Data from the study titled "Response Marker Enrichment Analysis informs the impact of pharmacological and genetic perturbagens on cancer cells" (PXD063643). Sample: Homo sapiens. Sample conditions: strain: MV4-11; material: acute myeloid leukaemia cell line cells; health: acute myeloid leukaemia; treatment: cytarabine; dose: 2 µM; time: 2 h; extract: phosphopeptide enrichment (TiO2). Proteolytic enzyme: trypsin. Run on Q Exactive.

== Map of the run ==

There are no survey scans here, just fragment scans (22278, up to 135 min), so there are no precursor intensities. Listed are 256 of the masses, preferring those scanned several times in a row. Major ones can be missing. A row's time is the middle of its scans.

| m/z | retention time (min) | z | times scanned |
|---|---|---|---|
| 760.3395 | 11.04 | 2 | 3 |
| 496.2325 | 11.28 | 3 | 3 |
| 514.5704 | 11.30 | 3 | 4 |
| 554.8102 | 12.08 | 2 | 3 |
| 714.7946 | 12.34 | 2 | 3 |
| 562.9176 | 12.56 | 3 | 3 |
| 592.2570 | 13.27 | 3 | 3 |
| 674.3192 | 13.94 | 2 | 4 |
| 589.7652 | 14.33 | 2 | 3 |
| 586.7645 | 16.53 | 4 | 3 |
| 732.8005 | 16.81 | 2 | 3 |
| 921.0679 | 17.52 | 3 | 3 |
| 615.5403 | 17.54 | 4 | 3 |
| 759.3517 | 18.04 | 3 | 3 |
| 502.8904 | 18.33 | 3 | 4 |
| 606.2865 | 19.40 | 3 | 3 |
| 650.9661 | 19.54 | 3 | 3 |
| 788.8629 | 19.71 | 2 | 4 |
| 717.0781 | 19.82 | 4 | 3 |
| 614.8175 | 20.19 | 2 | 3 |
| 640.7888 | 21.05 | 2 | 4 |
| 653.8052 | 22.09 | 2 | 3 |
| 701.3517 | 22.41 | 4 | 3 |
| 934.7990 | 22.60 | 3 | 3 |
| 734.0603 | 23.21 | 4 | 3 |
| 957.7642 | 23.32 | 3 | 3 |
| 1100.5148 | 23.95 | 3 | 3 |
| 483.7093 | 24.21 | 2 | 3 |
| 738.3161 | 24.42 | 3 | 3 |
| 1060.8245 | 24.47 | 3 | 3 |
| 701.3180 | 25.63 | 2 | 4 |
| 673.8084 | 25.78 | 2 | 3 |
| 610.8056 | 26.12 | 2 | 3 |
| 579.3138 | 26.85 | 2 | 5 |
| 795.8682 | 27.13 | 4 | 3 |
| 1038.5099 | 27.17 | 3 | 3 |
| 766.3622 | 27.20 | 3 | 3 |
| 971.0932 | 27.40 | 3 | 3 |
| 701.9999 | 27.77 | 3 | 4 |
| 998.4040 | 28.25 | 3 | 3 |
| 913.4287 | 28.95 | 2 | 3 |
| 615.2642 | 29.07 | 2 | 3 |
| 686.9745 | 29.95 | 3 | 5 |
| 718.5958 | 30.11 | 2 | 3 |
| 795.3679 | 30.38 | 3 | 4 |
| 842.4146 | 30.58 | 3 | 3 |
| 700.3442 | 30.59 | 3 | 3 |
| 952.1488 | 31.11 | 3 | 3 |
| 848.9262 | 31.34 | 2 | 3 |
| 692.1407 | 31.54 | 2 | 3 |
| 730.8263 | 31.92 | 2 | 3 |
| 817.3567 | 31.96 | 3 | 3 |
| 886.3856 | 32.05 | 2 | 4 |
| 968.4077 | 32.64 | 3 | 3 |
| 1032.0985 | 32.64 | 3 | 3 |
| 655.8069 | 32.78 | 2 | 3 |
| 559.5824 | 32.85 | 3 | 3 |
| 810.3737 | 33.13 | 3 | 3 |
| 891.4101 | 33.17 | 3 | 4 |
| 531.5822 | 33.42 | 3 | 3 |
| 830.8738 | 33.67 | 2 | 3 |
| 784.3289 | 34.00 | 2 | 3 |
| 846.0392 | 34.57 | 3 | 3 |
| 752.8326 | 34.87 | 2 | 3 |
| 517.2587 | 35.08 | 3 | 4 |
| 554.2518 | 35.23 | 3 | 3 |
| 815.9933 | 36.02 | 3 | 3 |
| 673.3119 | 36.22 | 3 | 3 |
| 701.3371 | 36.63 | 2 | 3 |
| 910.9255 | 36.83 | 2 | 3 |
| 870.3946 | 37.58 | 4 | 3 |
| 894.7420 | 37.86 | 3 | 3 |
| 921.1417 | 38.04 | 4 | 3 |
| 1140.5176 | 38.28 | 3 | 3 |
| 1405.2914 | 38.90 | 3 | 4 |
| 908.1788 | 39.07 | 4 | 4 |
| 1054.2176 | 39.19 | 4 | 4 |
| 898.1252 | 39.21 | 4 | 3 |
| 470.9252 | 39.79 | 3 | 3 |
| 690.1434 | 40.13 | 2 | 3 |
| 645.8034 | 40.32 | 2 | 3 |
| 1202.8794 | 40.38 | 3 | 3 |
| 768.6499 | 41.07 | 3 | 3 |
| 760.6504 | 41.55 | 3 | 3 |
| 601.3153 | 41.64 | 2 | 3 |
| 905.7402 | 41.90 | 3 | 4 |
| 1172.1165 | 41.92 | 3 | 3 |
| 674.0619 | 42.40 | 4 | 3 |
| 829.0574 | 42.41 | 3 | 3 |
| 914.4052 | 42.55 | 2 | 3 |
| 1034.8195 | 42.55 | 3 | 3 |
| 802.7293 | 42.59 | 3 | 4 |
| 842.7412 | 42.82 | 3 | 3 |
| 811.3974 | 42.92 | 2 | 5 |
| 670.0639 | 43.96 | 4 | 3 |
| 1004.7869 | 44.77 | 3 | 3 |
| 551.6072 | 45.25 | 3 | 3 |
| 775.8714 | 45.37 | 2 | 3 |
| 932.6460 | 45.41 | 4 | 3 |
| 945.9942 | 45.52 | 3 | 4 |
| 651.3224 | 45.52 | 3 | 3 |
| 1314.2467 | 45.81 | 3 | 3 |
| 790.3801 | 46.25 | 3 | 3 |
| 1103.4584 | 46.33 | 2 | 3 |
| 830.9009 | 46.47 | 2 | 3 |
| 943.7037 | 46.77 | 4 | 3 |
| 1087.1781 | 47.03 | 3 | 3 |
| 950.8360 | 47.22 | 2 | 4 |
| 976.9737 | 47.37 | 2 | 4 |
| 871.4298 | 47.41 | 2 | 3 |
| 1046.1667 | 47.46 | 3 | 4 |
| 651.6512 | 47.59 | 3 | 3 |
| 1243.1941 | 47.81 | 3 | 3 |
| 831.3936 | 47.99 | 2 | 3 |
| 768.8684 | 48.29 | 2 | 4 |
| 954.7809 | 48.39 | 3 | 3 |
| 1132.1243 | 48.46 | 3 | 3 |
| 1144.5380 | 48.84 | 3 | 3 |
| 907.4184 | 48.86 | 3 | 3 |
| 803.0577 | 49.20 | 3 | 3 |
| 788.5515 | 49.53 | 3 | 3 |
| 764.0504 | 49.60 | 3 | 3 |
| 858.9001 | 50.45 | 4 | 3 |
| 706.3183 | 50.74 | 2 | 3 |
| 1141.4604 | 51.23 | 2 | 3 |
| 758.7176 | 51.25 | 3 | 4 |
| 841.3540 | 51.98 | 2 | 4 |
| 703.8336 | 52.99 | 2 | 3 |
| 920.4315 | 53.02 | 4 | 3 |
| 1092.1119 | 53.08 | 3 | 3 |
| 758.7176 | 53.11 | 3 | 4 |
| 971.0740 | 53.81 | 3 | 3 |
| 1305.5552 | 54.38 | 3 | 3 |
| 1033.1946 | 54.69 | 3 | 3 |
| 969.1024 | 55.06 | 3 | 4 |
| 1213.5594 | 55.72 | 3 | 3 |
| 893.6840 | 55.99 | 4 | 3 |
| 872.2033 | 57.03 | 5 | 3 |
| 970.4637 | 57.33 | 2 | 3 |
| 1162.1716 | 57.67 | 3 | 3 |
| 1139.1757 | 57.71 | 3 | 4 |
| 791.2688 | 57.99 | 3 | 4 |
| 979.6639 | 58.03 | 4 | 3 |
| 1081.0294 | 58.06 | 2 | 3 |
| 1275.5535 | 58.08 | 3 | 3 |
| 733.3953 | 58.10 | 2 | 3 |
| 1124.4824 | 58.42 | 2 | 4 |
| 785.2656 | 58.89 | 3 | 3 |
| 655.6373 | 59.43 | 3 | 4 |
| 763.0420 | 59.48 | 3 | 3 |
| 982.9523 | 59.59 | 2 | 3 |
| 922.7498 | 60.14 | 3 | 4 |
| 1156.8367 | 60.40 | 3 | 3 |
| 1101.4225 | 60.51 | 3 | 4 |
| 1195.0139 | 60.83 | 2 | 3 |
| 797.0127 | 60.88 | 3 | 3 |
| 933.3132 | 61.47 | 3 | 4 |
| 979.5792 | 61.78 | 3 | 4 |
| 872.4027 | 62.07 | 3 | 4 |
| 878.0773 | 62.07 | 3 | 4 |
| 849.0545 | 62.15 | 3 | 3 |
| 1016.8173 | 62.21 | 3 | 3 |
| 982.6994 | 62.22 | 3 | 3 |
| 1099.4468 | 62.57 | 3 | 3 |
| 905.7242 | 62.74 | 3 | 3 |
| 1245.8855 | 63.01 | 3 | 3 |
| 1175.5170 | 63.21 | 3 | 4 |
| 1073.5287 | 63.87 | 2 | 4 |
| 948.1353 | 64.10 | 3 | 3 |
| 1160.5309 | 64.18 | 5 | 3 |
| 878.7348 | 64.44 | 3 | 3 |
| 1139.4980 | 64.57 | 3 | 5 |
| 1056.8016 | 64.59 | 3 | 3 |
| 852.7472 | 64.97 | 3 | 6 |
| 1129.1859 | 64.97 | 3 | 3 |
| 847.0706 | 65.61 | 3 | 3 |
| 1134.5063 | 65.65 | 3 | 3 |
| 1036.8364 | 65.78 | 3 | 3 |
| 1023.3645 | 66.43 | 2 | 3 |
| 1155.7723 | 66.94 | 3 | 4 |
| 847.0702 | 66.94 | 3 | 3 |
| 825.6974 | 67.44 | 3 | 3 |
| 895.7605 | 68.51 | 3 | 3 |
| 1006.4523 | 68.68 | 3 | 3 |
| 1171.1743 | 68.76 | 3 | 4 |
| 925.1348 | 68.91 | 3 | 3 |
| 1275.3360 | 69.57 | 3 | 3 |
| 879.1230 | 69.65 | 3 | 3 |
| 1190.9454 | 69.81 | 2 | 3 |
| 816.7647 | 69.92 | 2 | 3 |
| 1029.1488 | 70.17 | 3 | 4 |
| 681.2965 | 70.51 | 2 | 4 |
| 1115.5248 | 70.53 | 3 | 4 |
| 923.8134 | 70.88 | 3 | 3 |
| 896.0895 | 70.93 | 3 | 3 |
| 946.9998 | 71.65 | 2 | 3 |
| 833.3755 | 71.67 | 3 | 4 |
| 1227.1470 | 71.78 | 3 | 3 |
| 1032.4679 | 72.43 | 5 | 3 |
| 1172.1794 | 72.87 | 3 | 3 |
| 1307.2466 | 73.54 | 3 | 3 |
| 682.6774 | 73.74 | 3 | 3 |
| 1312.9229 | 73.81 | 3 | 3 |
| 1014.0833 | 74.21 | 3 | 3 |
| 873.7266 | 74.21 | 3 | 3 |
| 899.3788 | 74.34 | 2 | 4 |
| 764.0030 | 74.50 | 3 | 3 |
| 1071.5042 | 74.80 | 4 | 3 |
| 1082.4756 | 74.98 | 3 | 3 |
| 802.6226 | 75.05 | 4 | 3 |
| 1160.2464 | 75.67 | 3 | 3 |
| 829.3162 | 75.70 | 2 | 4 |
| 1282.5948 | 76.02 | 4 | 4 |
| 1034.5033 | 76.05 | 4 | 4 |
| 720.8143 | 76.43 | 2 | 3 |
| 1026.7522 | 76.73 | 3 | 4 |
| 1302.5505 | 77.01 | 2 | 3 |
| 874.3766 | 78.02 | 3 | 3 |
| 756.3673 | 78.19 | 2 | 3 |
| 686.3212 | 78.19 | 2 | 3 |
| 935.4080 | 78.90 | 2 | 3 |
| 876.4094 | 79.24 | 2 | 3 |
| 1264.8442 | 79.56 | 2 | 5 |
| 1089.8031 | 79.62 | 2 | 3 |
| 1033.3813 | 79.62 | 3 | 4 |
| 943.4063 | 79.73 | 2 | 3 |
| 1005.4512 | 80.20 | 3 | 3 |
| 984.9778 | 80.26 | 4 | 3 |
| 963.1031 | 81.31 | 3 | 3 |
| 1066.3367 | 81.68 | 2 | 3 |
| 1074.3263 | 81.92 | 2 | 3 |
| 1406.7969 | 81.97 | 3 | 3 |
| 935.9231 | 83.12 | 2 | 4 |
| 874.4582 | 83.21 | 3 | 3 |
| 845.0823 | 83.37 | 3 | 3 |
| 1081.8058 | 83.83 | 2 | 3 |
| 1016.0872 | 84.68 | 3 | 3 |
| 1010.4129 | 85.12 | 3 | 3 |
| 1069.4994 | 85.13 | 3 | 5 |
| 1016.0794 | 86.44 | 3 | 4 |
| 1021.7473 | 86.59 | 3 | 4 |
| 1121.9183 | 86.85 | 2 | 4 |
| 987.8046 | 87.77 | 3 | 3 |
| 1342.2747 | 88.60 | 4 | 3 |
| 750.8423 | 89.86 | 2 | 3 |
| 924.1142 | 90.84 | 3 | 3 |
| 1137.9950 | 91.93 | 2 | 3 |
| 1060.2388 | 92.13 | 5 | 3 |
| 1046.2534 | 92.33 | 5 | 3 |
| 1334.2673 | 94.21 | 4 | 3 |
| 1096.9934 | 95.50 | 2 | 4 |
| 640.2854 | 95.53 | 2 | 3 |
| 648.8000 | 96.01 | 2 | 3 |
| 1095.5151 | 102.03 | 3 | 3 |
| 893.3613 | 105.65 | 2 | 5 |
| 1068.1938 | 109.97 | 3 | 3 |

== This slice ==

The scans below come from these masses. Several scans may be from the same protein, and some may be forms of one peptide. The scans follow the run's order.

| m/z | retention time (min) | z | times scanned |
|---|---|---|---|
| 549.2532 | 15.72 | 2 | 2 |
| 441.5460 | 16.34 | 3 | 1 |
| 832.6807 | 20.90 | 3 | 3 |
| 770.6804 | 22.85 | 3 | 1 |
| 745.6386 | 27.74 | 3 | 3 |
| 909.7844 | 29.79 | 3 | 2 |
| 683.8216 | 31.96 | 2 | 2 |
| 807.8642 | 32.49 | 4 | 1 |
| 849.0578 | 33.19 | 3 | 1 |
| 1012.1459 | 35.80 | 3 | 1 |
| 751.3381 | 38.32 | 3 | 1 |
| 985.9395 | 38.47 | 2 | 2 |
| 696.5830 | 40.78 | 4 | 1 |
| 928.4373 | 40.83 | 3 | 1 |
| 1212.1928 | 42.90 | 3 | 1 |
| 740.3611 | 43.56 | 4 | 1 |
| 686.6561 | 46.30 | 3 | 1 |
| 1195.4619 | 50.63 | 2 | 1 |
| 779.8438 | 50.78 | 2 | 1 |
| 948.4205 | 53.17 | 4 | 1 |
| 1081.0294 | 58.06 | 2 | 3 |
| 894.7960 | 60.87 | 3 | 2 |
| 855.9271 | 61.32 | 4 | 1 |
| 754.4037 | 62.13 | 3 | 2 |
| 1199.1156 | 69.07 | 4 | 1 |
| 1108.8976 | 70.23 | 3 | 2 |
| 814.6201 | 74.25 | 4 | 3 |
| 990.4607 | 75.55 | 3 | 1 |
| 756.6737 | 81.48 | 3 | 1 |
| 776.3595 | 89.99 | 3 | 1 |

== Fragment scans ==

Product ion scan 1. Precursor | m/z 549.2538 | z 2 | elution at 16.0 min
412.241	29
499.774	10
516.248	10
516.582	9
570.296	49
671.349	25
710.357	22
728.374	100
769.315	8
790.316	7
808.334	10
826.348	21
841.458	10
Rank 1: ASLGTGTAS[Phospho]PR (prob. 0.70) / ASLGTGT[Phospho]ASPR (prob. 0.20)
Ions assigned, taking the likeliest candidate:
728.374	y8-H3PO4
570.296	b7-H2O
671.349	y7-H3PO4
826.348	b9
808.334	b9-H2O
841.458	y9-H3PO4
769.315	y7

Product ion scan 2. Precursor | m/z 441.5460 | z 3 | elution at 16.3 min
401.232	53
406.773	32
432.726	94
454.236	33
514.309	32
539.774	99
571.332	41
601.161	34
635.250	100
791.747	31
Rank 1: RPFLGSHS[Phospho]VDK (prob. 0.55) / RPFLGS[Phospho]HSVDK (prob. 0.45)
Ions assigned, taking the likeliest candidate:
539.774	b10-H3PO4++
432.726	b8-H3PO4++
401.232	b3
571.332	b5
514.309	b4

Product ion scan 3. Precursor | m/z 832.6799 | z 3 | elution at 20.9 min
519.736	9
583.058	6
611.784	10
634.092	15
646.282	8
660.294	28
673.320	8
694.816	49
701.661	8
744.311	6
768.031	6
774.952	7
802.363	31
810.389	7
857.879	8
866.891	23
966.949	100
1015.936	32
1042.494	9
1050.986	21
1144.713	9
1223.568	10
Rank 1: AQS[Phospho]VSLEGSAPS[Phospho]PSPMHSHHHR (prob. 0.75) / AQS[Phospho]VSLEGSAPSPS[Phospho]PMHSHHHR (prob. 0.15) / none of these (prob. 0.10)
Ions assigned, taking the likeliest candidate:
966.949	y18-H3PO4++
694.816	y12-H3PO4++
1015.936	y18++
802.363	y15-H3PO4++
866.891	y16-H3PO4++
611.784	y10++
519.736	y8++
673.320	y5
810.389	y6

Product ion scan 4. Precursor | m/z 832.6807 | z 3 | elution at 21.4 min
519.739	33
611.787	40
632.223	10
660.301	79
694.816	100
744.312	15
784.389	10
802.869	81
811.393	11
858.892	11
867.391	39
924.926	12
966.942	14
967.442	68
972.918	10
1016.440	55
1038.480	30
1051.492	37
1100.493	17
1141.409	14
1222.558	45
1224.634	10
Rank 1: AQS[Phospho]VSLEGSAPS[Phospho]PSPMHSHHHR (prob. 0.45) / AQSVS[Phospho]LEGSAPS[Phospho]PSPMHSHHHR (prob. 0.10) / AQSVSLEGS[Phospho]APS[Phospho]PSPMHSHHHR (prob. 0.05) / none of these (prob. 0.40)
Ions assigned, taking the likeliest candidate:
694.816	y12-H3PO4++
1222.558	y10
611.787	y10++
519.739	y8++
1038.480	y8
966.942	y18-H3PO4++

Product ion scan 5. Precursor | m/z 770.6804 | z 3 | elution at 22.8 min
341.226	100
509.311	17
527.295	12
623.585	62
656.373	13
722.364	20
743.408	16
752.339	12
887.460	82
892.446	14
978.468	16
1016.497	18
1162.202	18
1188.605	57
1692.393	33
Rank 1: EKPKVS[Phospho]DSDNNEGSSFPAPPK (prob. 0.45) / EKPKVSDS[Phospho]DNNEGSSFPAPPK (prob. 0.45)
Ions assigned, taking the likeliest candidate:
887.460	y9
1016.497	y10
509.311	y5
743.408	y7
656.373	y6

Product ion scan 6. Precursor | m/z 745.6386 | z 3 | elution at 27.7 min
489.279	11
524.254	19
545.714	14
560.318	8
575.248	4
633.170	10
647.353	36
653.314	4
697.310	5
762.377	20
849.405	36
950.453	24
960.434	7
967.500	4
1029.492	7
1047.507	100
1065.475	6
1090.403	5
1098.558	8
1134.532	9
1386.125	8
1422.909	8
Rank 1: MS[Phospho]PMGTASGSNSPTSDSASVQR (prob. 0.50) / MSPMGTAS[Phospho]GSNSPTSDSASVQR (prob. 0.10) / MSPMGTASGSNS[Phospho]PTSDSASVQR (prob. 0.10) / MSPMGTASGS[Phospho]NSPTSDSASVQR (prob. 0.10) / none of these (prob. 0.20)
Ions assigned, taking the likeliest candidate:
1047.507	y10
849.405	y8
647.353	y6
950.453	y9
762.377	y7
524.254	y10++
489.279	y4
1134.532	y11
560.318	y5
960.434	y20-NH3++
1029.492	y10-H2O

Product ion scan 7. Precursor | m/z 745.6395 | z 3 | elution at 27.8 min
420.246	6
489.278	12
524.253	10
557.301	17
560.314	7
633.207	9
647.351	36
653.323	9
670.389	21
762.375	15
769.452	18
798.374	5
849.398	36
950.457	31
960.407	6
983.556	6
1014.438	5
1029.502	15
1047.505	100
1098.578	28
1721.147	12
Rank 1: MSPMGTASGSNS[Phospho]PTSDSASVQR (prob. 0.40) / MS[Phospho]PMGTASGSNSPTSDSASVQR (prob. 0.30) / MSPMGTAS[Phospho]GSNSPTSDSASVQR (prob. 0.10) / MSPMGTASGS[Phospho]NSPTSDSASVQR (prob. 0.10) / none of these (prob. 0.10)
Ions assigned, taking the likeliest candidate:
1047.505	y10
647.351	y6
849.398	y8
950.457	y9
1029.502	y10-H2O
762.375	y7
489.278	y4
524.253	y10++
560.314	y5
960.407	y19++

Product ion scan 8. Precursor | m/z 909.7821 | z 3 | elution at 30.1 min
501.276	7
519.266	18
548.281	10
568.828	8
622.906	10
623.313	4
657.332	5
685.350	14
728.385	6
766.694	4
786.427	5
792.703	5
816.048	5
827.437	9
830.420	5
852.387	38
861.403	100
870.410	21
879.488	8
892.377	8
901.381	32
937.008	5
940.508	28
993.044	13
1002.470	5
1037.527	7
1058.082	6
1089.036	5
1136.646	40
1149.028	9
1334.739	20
Rank 1: STAQQELDGKPAS[Phospho]PTPVIVASHTANK (prob. 0.85) / none of these (prob. 0.15)
Ions assigned:
1136.646	y11
940.508	y9
1334.739	y13
993.044	y20-H3PO4++
827.437	y8
568.828	y11++
657.332	y6
786.427	y16-H3PO4++

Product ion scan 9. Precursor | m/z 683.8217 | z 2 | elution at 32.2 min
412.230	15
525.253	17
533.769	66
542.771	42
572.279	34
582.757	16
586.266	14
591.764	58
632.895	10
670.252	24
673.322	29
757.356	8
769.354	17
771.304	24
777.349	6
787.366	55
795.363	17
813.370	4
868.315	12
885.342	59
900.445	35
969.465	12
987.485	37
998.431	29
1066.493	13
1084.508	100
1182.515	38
Rank 1: ALPSLNTGSSS[Phospho]PR (prob. 0.60) / ALPSLNTGSS[Phospho]SPR (prob. 0.20) / ALPSLNTGS[Phospho]SSPR (prob. 0.15)
Ions assigned, taking the likeliest candidate:
885.342	y8
591.764	y11++
787.366	y8-H3PO4
542.771	y11-H3PO4++
1182.515	y11
987.485	y10-H3PO4
900.445	y9-H3PO4
572.279	y6-H3PO4
673.322	y7-H3PO4
998.431	y9
670.252	y6
771.304	y7
582.757	y11-H2O++
868.315	y8-NH3

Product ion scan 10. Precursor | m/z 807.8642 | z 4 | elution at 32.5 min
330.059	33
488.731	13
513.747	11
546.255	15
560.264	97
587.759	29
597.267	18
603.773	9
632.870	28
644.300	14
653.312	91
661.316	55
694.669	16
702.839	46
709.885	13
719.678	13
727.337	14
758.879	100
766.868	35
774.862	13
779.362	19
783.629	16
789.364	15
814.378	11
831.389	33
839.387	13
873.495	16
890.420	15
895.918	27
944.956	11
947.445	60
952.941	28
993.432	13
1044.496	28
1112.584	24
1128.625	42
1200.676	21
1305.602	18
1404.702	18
Rank 1: VDLHTSGEHSELVQEENLS[Phospho]PGTQTPSNDK (prob. 0.99)
Ions assigned:
560.264	y5
653.312	b12++
947.445	y9
661.316	y6
702.839	b13++
766.868	b14++
831.389	b15++
587.759	b11-H2O++
1044.496	y10
952.941	b17++
895.918	b16++
1305.602	b12
1404.702	b13
789.364	y7
890.420	y8
644.300	y6-NH3
488.731	b9++
839.387	b8
513.747	y10-H2O++

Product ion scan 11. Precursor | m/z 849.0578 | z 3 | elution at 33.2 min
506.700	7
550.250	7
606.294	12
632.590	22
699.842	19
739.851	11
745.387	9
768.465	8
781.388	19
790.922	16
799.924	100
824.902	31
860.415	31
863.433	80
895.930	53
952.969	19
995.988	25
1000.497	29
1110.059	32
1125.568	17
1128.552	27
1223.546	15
Rank 1: TQS[Phospho]SASLAASYAAQQHPQAAASYR (prob. 0.40) / TQSS[Phospho]ASLAASYAAQQHPQAAASYR (prob. 0.25) / T[Phospho]QSSASLAASYAAQQHPQAAASYR (prob. 0.25) / none of these (prob. 0.10)
Ions assigned, taking the likeliest candidate:
863.433	y8
895.930	y17++
824.902	y15++
860.415	y16++
1000.497	y9
1128.552	y10
995.988	y19++
781.388	y14++
699.842	y13++

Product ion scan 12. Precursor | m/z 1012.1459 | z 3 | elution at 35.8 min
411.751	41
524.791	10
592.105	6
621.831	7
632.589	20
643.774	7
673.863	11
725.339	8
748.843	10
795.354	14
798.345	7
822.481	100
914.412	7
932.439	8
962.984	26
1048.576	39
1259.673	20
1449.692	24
Rank 1: ASLGTGTAS[Phospho]PRTSLEVS[Phospho]PNPEPPEKPVR (prob. 0.15) / AS[Phospho]LGTGTASPRTSLEVS[Phospho]PNPEPPEKPVR (prob. 0.05) / AS[Phospho]LGTGTAS[Phospho]PRTSLEVSPNPEPPEKPVR (prob. 0.05) / none of these (prob. 0.75)
Ions assigned, taking the likeliest candidate:
822.481	y7
1048.576	y9
1259.673	y11
524.791	y9++
621.831	y11-NH3++

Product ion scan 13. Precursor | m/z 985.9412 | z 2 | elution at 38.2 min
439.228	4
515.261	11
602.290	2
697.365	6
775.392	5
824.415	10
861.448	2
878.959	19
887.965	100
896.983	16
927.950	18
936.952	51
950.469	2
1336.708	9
Rank 1: KPSGS[Phospho]PDLWKLS[Phospho]PDQR (prob. 0.70) / KPS[Phospho]GSPDLWKLS[Phospho]PDQR (prob. 0.15)
Ions assigned, taking the likeliest candidate:
936.952	precursor-H3PO4++
515.261	y4
1336.708	y11-H3PO4
697.365	y6-H3PO4
439.228	b5-H3PO4
950.469	b9-H3PO4

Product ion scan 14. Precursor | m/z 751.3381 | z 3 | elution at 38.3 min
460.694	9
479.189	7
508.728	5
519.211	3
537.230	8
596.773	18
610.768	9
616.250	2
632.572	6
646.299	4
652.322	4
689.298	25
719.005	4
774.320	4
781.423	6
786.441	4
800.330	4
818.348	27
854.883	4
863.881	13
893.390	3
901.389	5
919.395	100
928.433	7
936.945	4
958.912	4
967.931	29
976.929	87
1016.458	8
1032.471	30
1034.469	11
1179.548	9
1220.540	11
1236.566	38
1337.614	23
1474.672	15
Rank 1: IADPEHDHTGFLTEY[Phospho]VATR (prob. 0.99)
Ions assigned:
919.395	y7
976.929	y16++
1236.566	y10
1032.471	y8
967.931	y16-H2O++
818.348	y6
689.298	y5
1337.614	y11
1474.672	y12
863.881	y14++
1220.540	b11
610.768	b11++
1179.548	y9
1016.458	b9
537.230	b10++
479.189	internal DPEH
508.728	b9++
901.389	y7-H2O
800.330	y6-H2O
854.883	y14-H2O++
616.250	internal PEHDH

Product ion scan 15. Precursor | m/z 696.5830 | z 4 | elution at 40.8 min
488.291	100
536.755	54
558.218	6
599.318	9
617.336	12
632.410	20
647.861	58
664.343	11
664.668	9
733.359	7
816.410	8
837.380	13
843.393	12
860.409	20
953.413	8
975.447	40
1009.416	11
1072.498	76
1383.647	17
Rank 1: S[Phospho]PTSPSHLTHFKPLTPDQDEPPFK (prob. 0.35) / SPTS[Phospho]PSHLTHFKPLTPDQDEPPFK (prob. 0.15) / none of these (prob. 0.50)
Ions assigned, taking the likeliest candidate:
488.291	y4
1072.498	y9
536.755	y9++
975.447	y8
860.409	y7
617.336	y5
843.393	y7-NH3
599.318	y5-H2O

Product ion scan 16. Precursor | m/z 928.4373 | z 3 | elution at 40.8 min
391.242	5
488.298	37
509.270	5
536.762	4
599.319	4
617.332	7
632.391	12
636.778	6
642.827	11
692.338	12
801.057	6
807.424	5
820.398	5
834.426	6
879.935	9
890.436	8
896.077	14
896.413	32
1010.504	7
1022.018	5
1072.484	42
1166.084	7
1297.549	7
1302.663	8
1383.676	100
Rank 1: S[Phospho]PTSPSHLTHFKPLTPDQDEPPFK (prob. 0.55) / SPTS[Phospho]PSHLTHFKPLTPDQDEPPFK (prob. 0.30) / none of these (prob. 0.15)
Ions assigned, taking the likeliest candidate:
1383.676	y12
1072.484	y9
896.413	b16-NH3++
692.338	y12++
890.436	b9-H3PO4
1302.663	b12-H3PO4
1166.084	y20++
617.332	y5
636.778	b11++
807.424	b15-H3PO4++
599.319	y5-H2O

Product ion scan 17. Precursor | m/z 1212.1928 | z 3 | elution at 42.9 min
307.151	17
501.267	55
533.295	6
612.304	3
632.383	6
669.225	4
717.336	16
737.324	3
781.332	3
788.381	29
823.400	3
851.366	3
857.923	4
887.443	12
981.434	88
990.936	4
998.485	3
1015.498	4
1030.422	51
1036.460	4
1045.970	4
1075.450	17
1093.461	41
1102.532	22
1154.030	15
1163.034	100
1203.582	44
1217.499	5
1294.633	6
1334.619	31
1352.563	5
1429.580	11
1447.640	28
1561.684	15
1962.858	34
Rank 1: ENENIHNQNPEELC[Carbamidomethyl]TS[Phospho]PTLMTSQVASEPGEAK (prob. 0.80) / ENENIHNQNPEELC[Carbamidomethyl]T[Phospho]SPTLMTSQVASEPGEAK (prob. 0.05) / none of these (prob. 0.15)
Ions assigned, taking the likeliest candidate:
501.267	y5
1203.582	y12
1093.461	b9
1334.619	y13
788.381	y8
1102.532	y11
1075.450	b9-H2O
717.336	y7
1561.684	b13
887.443	y9
857.923	y17-H3PO4++
1015.498	y10
737.324	b6
823.400	y16++
998.485	y10-NH3
851.366	b7
781.332	b13++
612.304	y6-H2O

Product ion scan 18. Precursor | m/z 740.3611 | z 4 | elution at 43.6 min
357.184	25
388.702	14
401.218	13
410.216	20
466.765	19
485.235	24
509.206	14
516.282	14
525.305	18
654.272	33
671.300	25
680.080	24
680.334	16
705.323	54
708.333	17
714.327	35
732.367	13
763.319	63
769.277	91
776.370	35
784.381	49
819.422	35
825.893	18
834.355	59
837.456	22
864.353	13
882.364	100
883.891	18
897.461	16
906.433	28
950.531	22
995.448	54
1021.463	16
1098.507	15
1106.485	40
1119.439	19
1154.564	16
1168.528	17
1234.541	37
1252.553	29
Rank 1: ELPPAAAIGATSLVAAPHSSSSS[Phospho]PSKDSSR (prob. 0.15) / ELPPAAAIGATSLVAAPHSS[Phospho]SSSPSKDSSR (prob. 0.10) / ELPPAAAIGATSLVAAPHS[Phospho]SSSSPSKDSSR (prob. 0.10) / ELPPAAAIGATSLVAAPHSSS[Phospho]SSPSKDSSR (prob. 0.10) / none of these (prob. 0.55)
Ions assigned, taking the likeliest candidate:
763.319	y14++
834.355	y16++
714.327	y14-H3PO4++
883.891	y17++
1098.507	y22++
509.206	y14+++
388.702	y7++

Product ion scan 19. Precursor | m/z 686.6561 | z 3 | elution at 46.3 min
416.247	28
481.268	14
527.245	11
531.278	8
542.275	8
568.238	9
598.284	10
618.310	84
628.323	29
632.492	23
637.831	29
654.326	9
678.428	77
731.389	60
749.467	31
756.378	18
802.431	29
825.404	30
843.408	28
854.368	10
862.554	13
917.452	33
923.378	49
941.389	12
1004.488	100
Rank 1: TRPGS[Phospho]FQSLSDALSDTPAK (prob. 0.80) / T[Phospho]RPGSFQSLSDALSDTPAK (prob. 0.20)
Ions assigned, taking the likeliest candidate:
1004.488	y10
618.310	y6
731.389	y7
923.378	b8-H2O
917.452	y9
802.431	y8
628.323	b6-H3PO4
416.247	y4
843.408	b8-H3PO4
756.378	b7-H3PO4
941.389	b8
531.278	y5

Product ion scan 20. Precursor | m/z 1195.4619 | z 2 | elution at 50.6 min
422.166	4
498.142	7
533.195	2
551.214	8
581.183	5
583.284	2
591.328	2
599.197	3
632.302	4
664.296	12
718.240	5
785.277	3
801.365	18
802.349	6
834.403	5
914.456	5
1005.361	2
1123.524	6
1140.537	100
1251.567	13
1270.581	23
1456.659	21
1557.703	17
Rank 1: GYTS[Phospho]DDDTWEPEIHLEDC[Carbamidomethyl]K (prob. 0.35) / GYTSDDDT[Phospho]WEPEIHLEDC[Carbamidomethyl]K (prob. 0.20) / GYT[Phospho]SDDDTWEPEIHLEDC[Carbamidomethyl]K (prob. 0.15) / GY[Phospho]TSDDDTWEPEIHLEDC[Carbamidomethyl]K (prob. 0.15)
Ions assigned, taking the likeliest candidate:
1140.537	y9
801.365	y6
1251.567	y10-H2O
664.296	y5
551.214	y4
1123.524	y9-NH3
914.456	y7
422.166	y3
533.195	y4-H2O

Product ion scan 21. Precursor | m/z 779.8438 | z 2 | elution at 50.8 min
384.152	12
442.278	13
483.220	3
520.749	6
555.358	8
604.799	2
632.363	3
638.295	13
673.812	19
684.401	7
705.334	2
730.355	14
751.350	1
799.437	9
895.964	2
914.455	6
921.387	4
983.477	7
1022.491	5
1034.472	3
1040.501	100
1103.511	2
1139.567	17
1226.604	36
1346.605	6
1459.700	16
Rank 1: SFSVGS[Phospho]DDELGPIR (prob. 0.95)
Ions assigned:
1040.501	y10-H3PO4
1226.604	y12-H3PO4
1139.567	y11-H3PO4
442.278	y4
799.437	y7
555.358	y5
983.477	y9-H3PO4
684.401	y6
520.749	y10-H3PO4++
914.455	y8

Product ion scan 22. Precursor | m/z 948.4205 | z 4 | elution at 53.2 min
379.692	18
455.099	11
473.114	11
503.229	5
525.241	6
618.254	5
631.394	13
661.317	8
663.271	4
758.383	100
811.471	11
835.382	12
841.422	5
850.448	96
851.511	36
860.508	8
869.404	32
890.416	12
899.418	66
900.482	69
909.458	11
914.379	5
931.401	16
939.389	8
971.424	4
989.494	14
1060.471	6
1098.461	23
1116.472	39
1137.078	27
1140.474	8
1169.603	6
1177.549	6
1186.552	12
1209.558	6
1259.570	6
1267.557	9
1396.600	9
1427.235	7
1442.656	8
Rank 1: GQPGNAYDGAGQPSAAYLSM[Oxidation]SQGAVANANST[Phospho]PPPYER (prob. 0.85) / none of these (prob. 0.15)
Ions assigned:
758.383	y6
1116.472	b12
1098.461	b12-H2O
379.692	y6++
931.401	b10
1396.600	y12
661.317	y5
939.389	y7
1140.474	y9
1442.656	b16
525.241	b6
618.254	internal PGNAYD
841.422	y7-H3PO4
914.379	b10-NH3
663.271	y11++

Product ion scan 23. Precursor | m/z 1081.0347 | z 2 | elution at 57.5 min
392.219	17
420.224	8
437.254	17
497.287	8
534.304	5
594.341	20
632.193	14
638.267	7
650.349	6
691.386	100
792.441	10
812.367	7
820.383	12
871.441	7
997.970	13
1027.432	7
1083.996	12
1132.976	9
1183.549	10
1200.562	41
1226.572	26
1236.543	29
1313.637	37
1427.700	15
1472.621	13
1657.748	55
Rank 1: RVS[Phospho]PTLNIFIPS[Phospho]SKATNR (prob. 0.15) / RVS[Phospho]PTLNIFIPSS[Phospho]KATNR (prob. 0.15) / RVS[Phospho]PTLNIFIPSSKAT[Phospho]NR (prob. 0.10) / none of these (prob. 0.60)
Ions assigned, taking the likeliest candidate:
1200.562	y10
1313.637	y11
1427.700	y12
1183.549	y10-NH3

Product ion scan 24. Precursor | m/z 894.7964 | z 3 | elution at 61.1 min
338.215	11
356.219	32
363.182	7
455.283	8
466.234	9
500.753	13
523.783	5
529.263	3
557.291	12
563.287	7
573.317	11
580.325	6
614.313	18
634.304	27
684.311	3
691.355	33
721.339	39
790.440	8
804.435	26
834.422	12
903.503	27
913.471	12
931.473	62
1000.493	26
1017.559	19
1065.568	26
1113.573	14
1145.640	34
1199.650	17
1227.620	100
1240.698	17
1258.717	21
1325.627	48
Rank 1: GIELGDIQSSIES[Phospho]IKQTQEEIKR with an M+1 precursor (prob. 0.35) / GIELGDIQSS[Phospho]IESIKQTQEEIKR with an M+1 precursor (prob. 0.10) / GIELGDIQS[Phospho]SIESIKQTQEEIKR with an M+1 precursor (prob. 0.05) / none of these (prob. 0.50)
Ions assigned, taking the likeliest candidate:
903.503	y7
1000.493	b10
1113.573	b11
913.471	b9
580.325	y9++

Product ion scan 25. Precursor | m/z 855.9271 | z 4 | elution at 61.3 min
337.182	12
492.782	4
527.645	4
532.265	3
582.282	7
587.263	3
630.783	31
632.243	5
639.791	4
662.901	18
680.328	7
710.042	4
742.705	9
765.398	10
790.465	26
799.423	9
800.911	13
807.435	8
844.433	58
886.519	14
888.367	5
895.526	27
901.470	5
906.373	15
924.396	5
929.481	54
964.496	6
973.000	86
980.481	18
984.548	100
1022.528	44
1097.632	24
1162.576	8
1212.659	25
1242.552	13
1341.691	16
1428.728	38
Rank 1: EVS[Phospho]SRPSTPGLSVVSGISATSEDIPNKIEDLR (prob. 0.30) / EVSS[Phospho]RPSTPGLSVVSGISATSEDIPNKIEDLR (prob. 0.25) / EVSSRPST[Phospho]PGLSVVSGISATSEDIPNKIEDLR (prob. 0.20) / EVSSRPS[Phospho]TPGLSVVSGISATSEDIPNKIEDLR (prob. 0.10)
Ions assigned, taking the likeliest candidate:
984.548	y8
973.000	y18++
844.433	y15++
929.481	y17++
1022.528	y19++
1428.728	y12
630.783	b12-H2O++
1212.659	y10
1097.632	y9
980.481	b10-H3PO4
1341.691	y11
906.373	b8-H2O
800.911	y14++
765.398	y13++
680.328	b13-H2O++
964.496	y18-NH3++
924.396	b8
492.782	y8++
639.791	b12++
587.263	b11-H2O++
532.265	y4

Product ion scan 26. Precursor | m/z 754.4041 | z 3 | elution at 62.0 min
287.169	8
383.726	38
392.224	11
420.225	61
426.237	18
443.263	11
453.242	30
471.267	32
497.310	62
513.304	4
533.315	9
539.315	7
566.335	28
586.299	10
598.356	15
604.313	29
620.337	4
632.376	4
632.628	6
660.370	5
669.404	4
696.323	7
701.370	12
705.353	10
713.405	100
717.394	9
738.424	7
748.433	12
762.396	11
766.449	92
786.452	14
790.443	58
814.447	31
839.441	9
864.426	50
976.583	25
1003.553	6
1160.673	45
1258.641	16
Rank 1: AGGTALLPGPPAPSPLPATPLS[Phospho]AK (prob. 0.80) / AGGTALLPGPPAPSPLPAT[Phospho]PLSAK (prob. 0.10)
Ions assigned, taking the likeliest candidate:
713.405	y15-H3PO4++
766.449	y8-H3PO4
497.310	y5-H3PO4
420.225	internal PGPPA
790.443	y17-H3PO4++
864.426	y8
1160.673	y12-H3PO4
383.726	y8-H3PO4++
453.242	b6-H2O
566.335	b7-H2O
976.583	y10-H3PO4
1258.641	y12
598.356	y6-H3PO4
762.396	y15++
705.353	y14-NH3++
839.441	y17++
287.169	y3-H3PO4
738.424	b9
696.323	y6
1003.553	b12
669.404	y7-H3PO4

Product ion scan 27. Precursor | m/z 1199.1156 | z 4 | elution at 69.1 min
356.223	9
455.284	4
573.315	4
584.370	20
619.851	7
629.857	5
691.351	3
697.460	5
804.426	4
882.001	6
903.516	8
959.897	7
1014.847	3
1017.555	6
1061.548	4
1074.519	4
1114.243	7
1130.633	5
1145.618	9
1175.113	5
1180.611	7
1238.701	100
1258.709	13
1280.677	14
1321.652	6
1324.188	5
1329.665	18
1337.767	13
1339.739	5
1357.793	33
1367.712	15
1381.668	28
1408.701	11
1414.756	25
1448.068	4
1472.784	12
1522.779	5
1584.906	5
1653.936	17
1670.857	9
Rank 1: S[Phospho]PVLQYLYYLAQIPIAM[Oxidation]SPLSNNSLFLEYSKNPLREFLHK (prob. 0.15) / SPVLQYLYYLAQIPIAM[Oxidation]S[Phospho]PLSNNSLFLEYSKNPLREFLHK (prob. 0.10) / SPVLQY[Phospho]LYYLAQIPIAM[Oxidation]SPLSNNSLFLEYSKNPLREFLHK (prob. 0.10) / SPVLQYLY[Phospho]YLAQIPIAM[Oxidation]SPLSNNSLFLEYSKNPLREFLHK (prob. 0.05) / none of these (prob. 0.60)
Ions assigned, taking the likeliest candidate:
1017.555	y16++
1175.113	y19++

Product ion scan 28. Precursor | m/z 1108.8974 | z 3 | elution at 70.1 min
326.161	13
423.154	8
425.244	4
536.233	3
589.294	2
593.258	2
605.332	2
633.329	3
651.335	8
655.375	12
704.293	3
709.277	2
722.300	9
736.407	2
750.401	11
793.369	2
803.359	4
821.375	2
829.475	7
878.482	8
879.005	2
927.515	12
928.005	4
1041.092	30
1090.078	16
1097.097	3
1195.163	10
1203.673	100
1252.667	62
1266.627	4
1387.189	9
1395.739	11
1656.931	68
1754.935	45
Rank 1: SDYGIGEVPVEPLDVPLPSTIRPAS[Phospho]PVAGSPK (prob. 0.70) / SDYGIGEVPVEPLDVPLPS[Phospho]TIRPASPVAGSPK (prob. 0.05) / SDYGIGEVPVEPLDVPLPSTIRPASPVAGS[Phospho]PK (prob. 0.05) / SDYGIGEVPVEPLDVPLPST[Phospho]IRPASPVAGSPK (prob. 0.05)
Ions assigned, taking the likeliest candidate:
1203.673	y24-H3PO4++
1656.931	y17-H3PO4
1252.667	y24++
1754.935	y17
1041.092	y21-H3PO4++
1090.078	y21++
927.515	y18++
655.375	y7
722.300	b7
651.335	internal PVEPLD
423.154	b4
425.244	internal EVPV
803.359	b8-H2O
536.233	b5
704.293	b7-H2O
593.258	b6
821.375	b8

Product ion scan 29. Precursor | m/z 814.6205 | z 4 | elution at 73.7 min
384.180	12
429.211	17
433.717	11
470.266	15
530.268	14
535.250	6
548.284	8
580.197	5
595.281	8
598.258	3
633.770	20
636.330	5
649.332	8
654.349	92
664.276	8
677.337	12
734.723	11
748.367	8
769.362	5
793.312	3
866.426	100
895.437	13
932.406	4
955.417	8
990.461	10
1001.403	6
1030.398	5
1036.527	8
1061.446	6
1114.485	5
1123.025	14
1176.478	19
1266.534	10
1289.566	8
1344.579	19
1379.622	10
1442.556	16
Rank 1: [Acetyl]-AALMTPGTGAPPAPGDFSGEGS[Phospho]QGLPDPSPEPK (prob. 0.40) / [Acetyl]-AALMTPGTGAPPAPGDFS[Phospho]GEGSQGLPDPSPEPK (prob. 0.40) / [Acetyl]-AALMTPGT[Phospho]GAPPAPGDFSGEGSQGLPDPSPEPK (prob. 0.10)
Ions assigned, taking the likeliest candidate:
866.426	y8
654.349	y6
429.211	b4
470.266	y4
1123.025	y23-H3PO4++
530.268	b5
895.437	b10-H2O
433.717	y8++
990.461	y20-H3PO4++
1036.527	y10
535.250	internal PPAPGD
769.362	y7
636.330	y6-H2O
1114.485	y22-H2O++

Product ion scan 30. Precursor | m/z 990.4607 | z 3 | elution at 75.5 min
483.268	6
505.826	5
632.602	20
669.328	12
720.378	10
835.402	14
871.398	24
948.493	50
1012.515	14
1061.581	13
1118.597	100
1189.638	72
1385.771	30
Rank 1: TQLAS[Phospho]WSDPTEETGPVAGILDTETLEK with an M+1 precursor (prob. 0.35) / TQLASWS[Phospho]DPTEETGPVAGILDTETLEK with an M+1 precursor (prob. 0.25) / T[Phospho]QLASWSDPTEETGPVAGILDTETLEK with an M+1 precursor (prob. 0.20) / TQLASWSDPTEET[Phospho]GPVAGILDTETLEK with an M+1 precursor (prob. 0.05) / none of these (prob. 0.15)
Ions assigned, taking the likeliest candidate:
1118.597	y10
1189.638	y11
948.493	y8
1385.771	y13
871.398	b8-H3PO4
835.402	y7
1061.581	y9
669.328	b6-H3PO4
720.378	y6

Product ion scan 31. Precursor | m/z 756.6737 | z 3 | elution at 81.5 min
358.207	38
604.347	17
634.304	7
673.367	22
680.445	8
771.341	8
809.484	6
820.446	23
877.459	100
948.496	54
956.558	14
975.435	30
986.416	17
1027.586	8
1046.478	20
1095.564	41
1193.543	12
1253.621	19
Rank 1: NLIDSMDQSAFAGFS[Phospho]FVNPK (prob. 0.90)
Ions assigned:
877.459	y8-H3PO4
948.496	y9-H3PO4
1095.564	y10-H3PO4
358.207	y3
975.435	y8
820.446	y7-H3PO4
673.367	y6-H3PO4
1046.478	y9
1253.621	y12-H3PO4
604.347	y5
986.416	b9-H2O
1193.543	y10
771.341	y6

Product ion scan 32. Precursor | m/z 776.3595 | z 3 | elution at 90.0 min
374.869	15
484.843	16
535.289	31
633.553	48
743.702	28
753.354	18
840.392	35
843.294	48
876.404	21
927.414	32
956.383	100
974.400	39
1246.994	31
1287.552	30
Rank 1: [Acetyl]-VSHGSS[Phospho]PSLLEALSSDFLAC[Carbamidomethyl]K (prob. 0.65) / [Acetyl]-VSHGS[Phospho]SPSLLEALSSDFLAC[Carbamidomethyl]K (prob. 0.15) / [Acetyl]-VS[Phospho]HGSSPSLLEALSSDFLAC[Carbamidomethyl]K (prob. 0.10)
Ions assigned, taking the likeliest candidate:
956.383	b9-H2O
843.294	b8-H2O
974.400	b9
840.392	y7
927.414	y8
1287.552	b12
743.702	precursor-H3PO4+++
876.404	b9-H3PO4
753.354	y6

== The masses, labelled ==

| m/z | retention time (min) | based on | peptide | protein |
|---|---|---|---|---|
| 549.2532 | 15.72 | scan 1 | ASLGTGTAS[Phospho]PR (site uncertain) | BIN2 |
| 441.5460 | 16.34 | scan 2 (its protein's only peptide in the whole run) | RPFLGSHS[Phospho]VDK (site uncertain) | PEAK3 (rests on one peptide) |
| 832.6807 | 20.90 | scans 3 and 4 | AQS[Phospho]VSLEGSAPS[Phospho]PSPMHSHHHR (site uncertain) | RASGRP2 |
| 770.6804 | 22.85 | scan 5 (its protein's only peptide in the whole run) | EKPKVS[Phospho]DSDNNEGSSFPAPPK (site uncertain) | FYB1 (rests on one peptide) |
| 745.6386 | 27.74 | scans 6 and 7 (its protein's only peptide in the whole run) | MS[Phospho]PMGTASGSNSPTSDSASVQR (uncertain) | ZFAND5, if the peptide is right (rests on one peptide) |
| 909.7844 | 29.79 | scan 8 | STAQQELDGKPAS[Phospho]PTPVIVASHTANK | COPB2 |
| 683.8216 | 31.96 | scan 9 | ALPSLNTGSSS[Phospho]PR (site uncertain) | TRAFD1 |
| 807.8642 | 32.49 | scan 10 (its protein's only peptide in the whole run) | VDLHTSGEHSELVQEENLS[Phospho]PGTQTPSNDK | ZNF281 (rests on one peptide) |
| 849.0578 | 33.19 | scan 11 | TQS[Phospho]SASLAASYAAQQHPQAAASYR (site uncertain) | RBM14 |
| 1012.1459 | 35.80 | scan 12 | ASLGTGTAS[Phospho]PRTSLEVS[Phospho]PNPEPPEKPVR (only a guess) | BIN2, if the peptide is right |
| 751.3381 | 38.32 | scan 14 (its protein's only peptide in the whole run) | IADPEHDHTGFLTEY[Phospho]VATR | MAPK3 (rests on one peptide) |
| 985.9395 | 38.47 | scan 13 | KPSGS[Phospho]PDLWKLS[Phospho]PDQR (site uncertain) | CHAMP1 |
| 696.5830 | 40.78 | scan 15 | S[Phospho]PTSPSHLTHFKPLTPDQDEPPFK (only a guess) | PIKFYVE, if the peptide is right |
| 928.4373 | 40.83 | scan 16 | S[Phospho]PTSPSHLTHFKPLTPDQDEPPFK (site uncertain) | PIKFYVE |
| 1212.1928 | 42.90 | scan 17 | ENENIHNQNPEELC[Carbamidomethyl]TS[Phospho]PTLMTSQVASEPGEAK (site uncertain) | BIN2 |
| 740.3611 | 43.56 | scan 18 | ELPPAAAIGATSLVAAPHSSSSS[Phospho]PSKDSSR (only a guess) | GAPVD1, if the peptide is right |
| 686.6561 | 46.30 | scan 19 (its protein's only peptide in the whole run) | TRPGS[Phospho]FQSLSDALSDTPAK (site uncertain) | VIPAS39 (rests on one peptide) |
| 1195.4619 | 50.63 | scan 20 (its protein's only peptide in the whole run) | GYTS[Phospho]DDDTWEPEIHLEDC[Carbamidomethyl]K (site uncertain) | MPHOSPH8 (rests on one peptide) |
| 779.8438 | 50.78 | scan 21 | SFSVGS[Phospho]DDELGPIR | ARHGAP35 |
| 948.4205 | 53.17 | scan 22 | GQPGNAYDGAGQPSAAYLSM[Oxidation]SQGAVANANST[Phospho]PPPYER | RBM14 |
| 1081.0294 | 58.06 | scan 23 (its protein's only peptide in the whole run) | RVS[Phospho]PTLNIFIPS[Phospho]SKATNR (only a guess) | OR4A16, if the peptide is right (rests on one peptide) |
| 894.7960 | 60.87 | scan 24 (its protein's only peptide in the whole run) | GIELGDIQSSIES[Phospho]IKQTQEEIKR with an M+1 precursor (only a guess) | OSBPL8, if the peptide is right (rests on one peptide) |
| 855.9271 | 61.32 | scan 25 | EVS[Phospho]SRPSTPGLSVVSGISATSEDIPNKIEDLR (site uncertain) | GAPVD1 |
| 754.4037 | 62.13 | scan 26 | AGGTALLPGPPAPSPLPATPLS[Phospho]AK (site uncertain) | ARHGEF18 |
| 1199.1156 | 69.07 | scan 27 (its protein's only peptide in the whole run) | S[Phospho]PVLQYLYYLAQIPIAM[Oxidation]SPLSNNSLFLEYSKNPLREFLHK (only a guess) | AMPD3, if the peptide is right (rests on one peptide) |
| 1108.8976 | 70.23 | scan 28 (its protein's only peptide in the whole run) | SDYGIGEVPVEPLDVPLPSTIRPAS[Phospho]PVAGSPK (site uncertain) | COASY (rests on one peptide) |
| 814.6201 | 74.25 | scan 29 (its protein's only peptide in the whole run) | [Acetyl]-AALMTPGTGAPPAPGDFSGEGS[Phospho]QGLPDPSPEPK (site uncertain) | TYMP (rests on one peptide) |
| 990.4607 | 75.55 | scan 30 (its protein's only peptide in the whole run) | TQLAS[Phospho]WSDPTEETGPVAGILDTETLEK with an M+1 precursor (site uncertain) | PLEC (or a close relative) (rests on one peptide) |
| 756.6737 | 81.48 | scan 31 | NLIDSMDQSAFAGFS[Phospho]FVNPK | PRKCD |
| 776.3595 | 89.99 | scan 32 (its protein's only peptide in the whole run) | [Acetyl]-VSHGSS[Phospho]PSLLEALSSDFLAC[Carbamidomethyl]K (site uncertain) | TRIM56 (rests on one peptide) |

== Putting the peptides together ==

- Scans 1 and 17: 2 peptides of Bridging integrator 2 (BIN2, Q9UBW5). These scans cover residues 450-460 and 483-514 of its 565 residues. Scan 12 may belong here too.
- Scans 11 and 22: 2 peptides of RNA-binding protein 14 (RBM14, Q96PK6). These scans cover residues 518-578 of its 669 residues.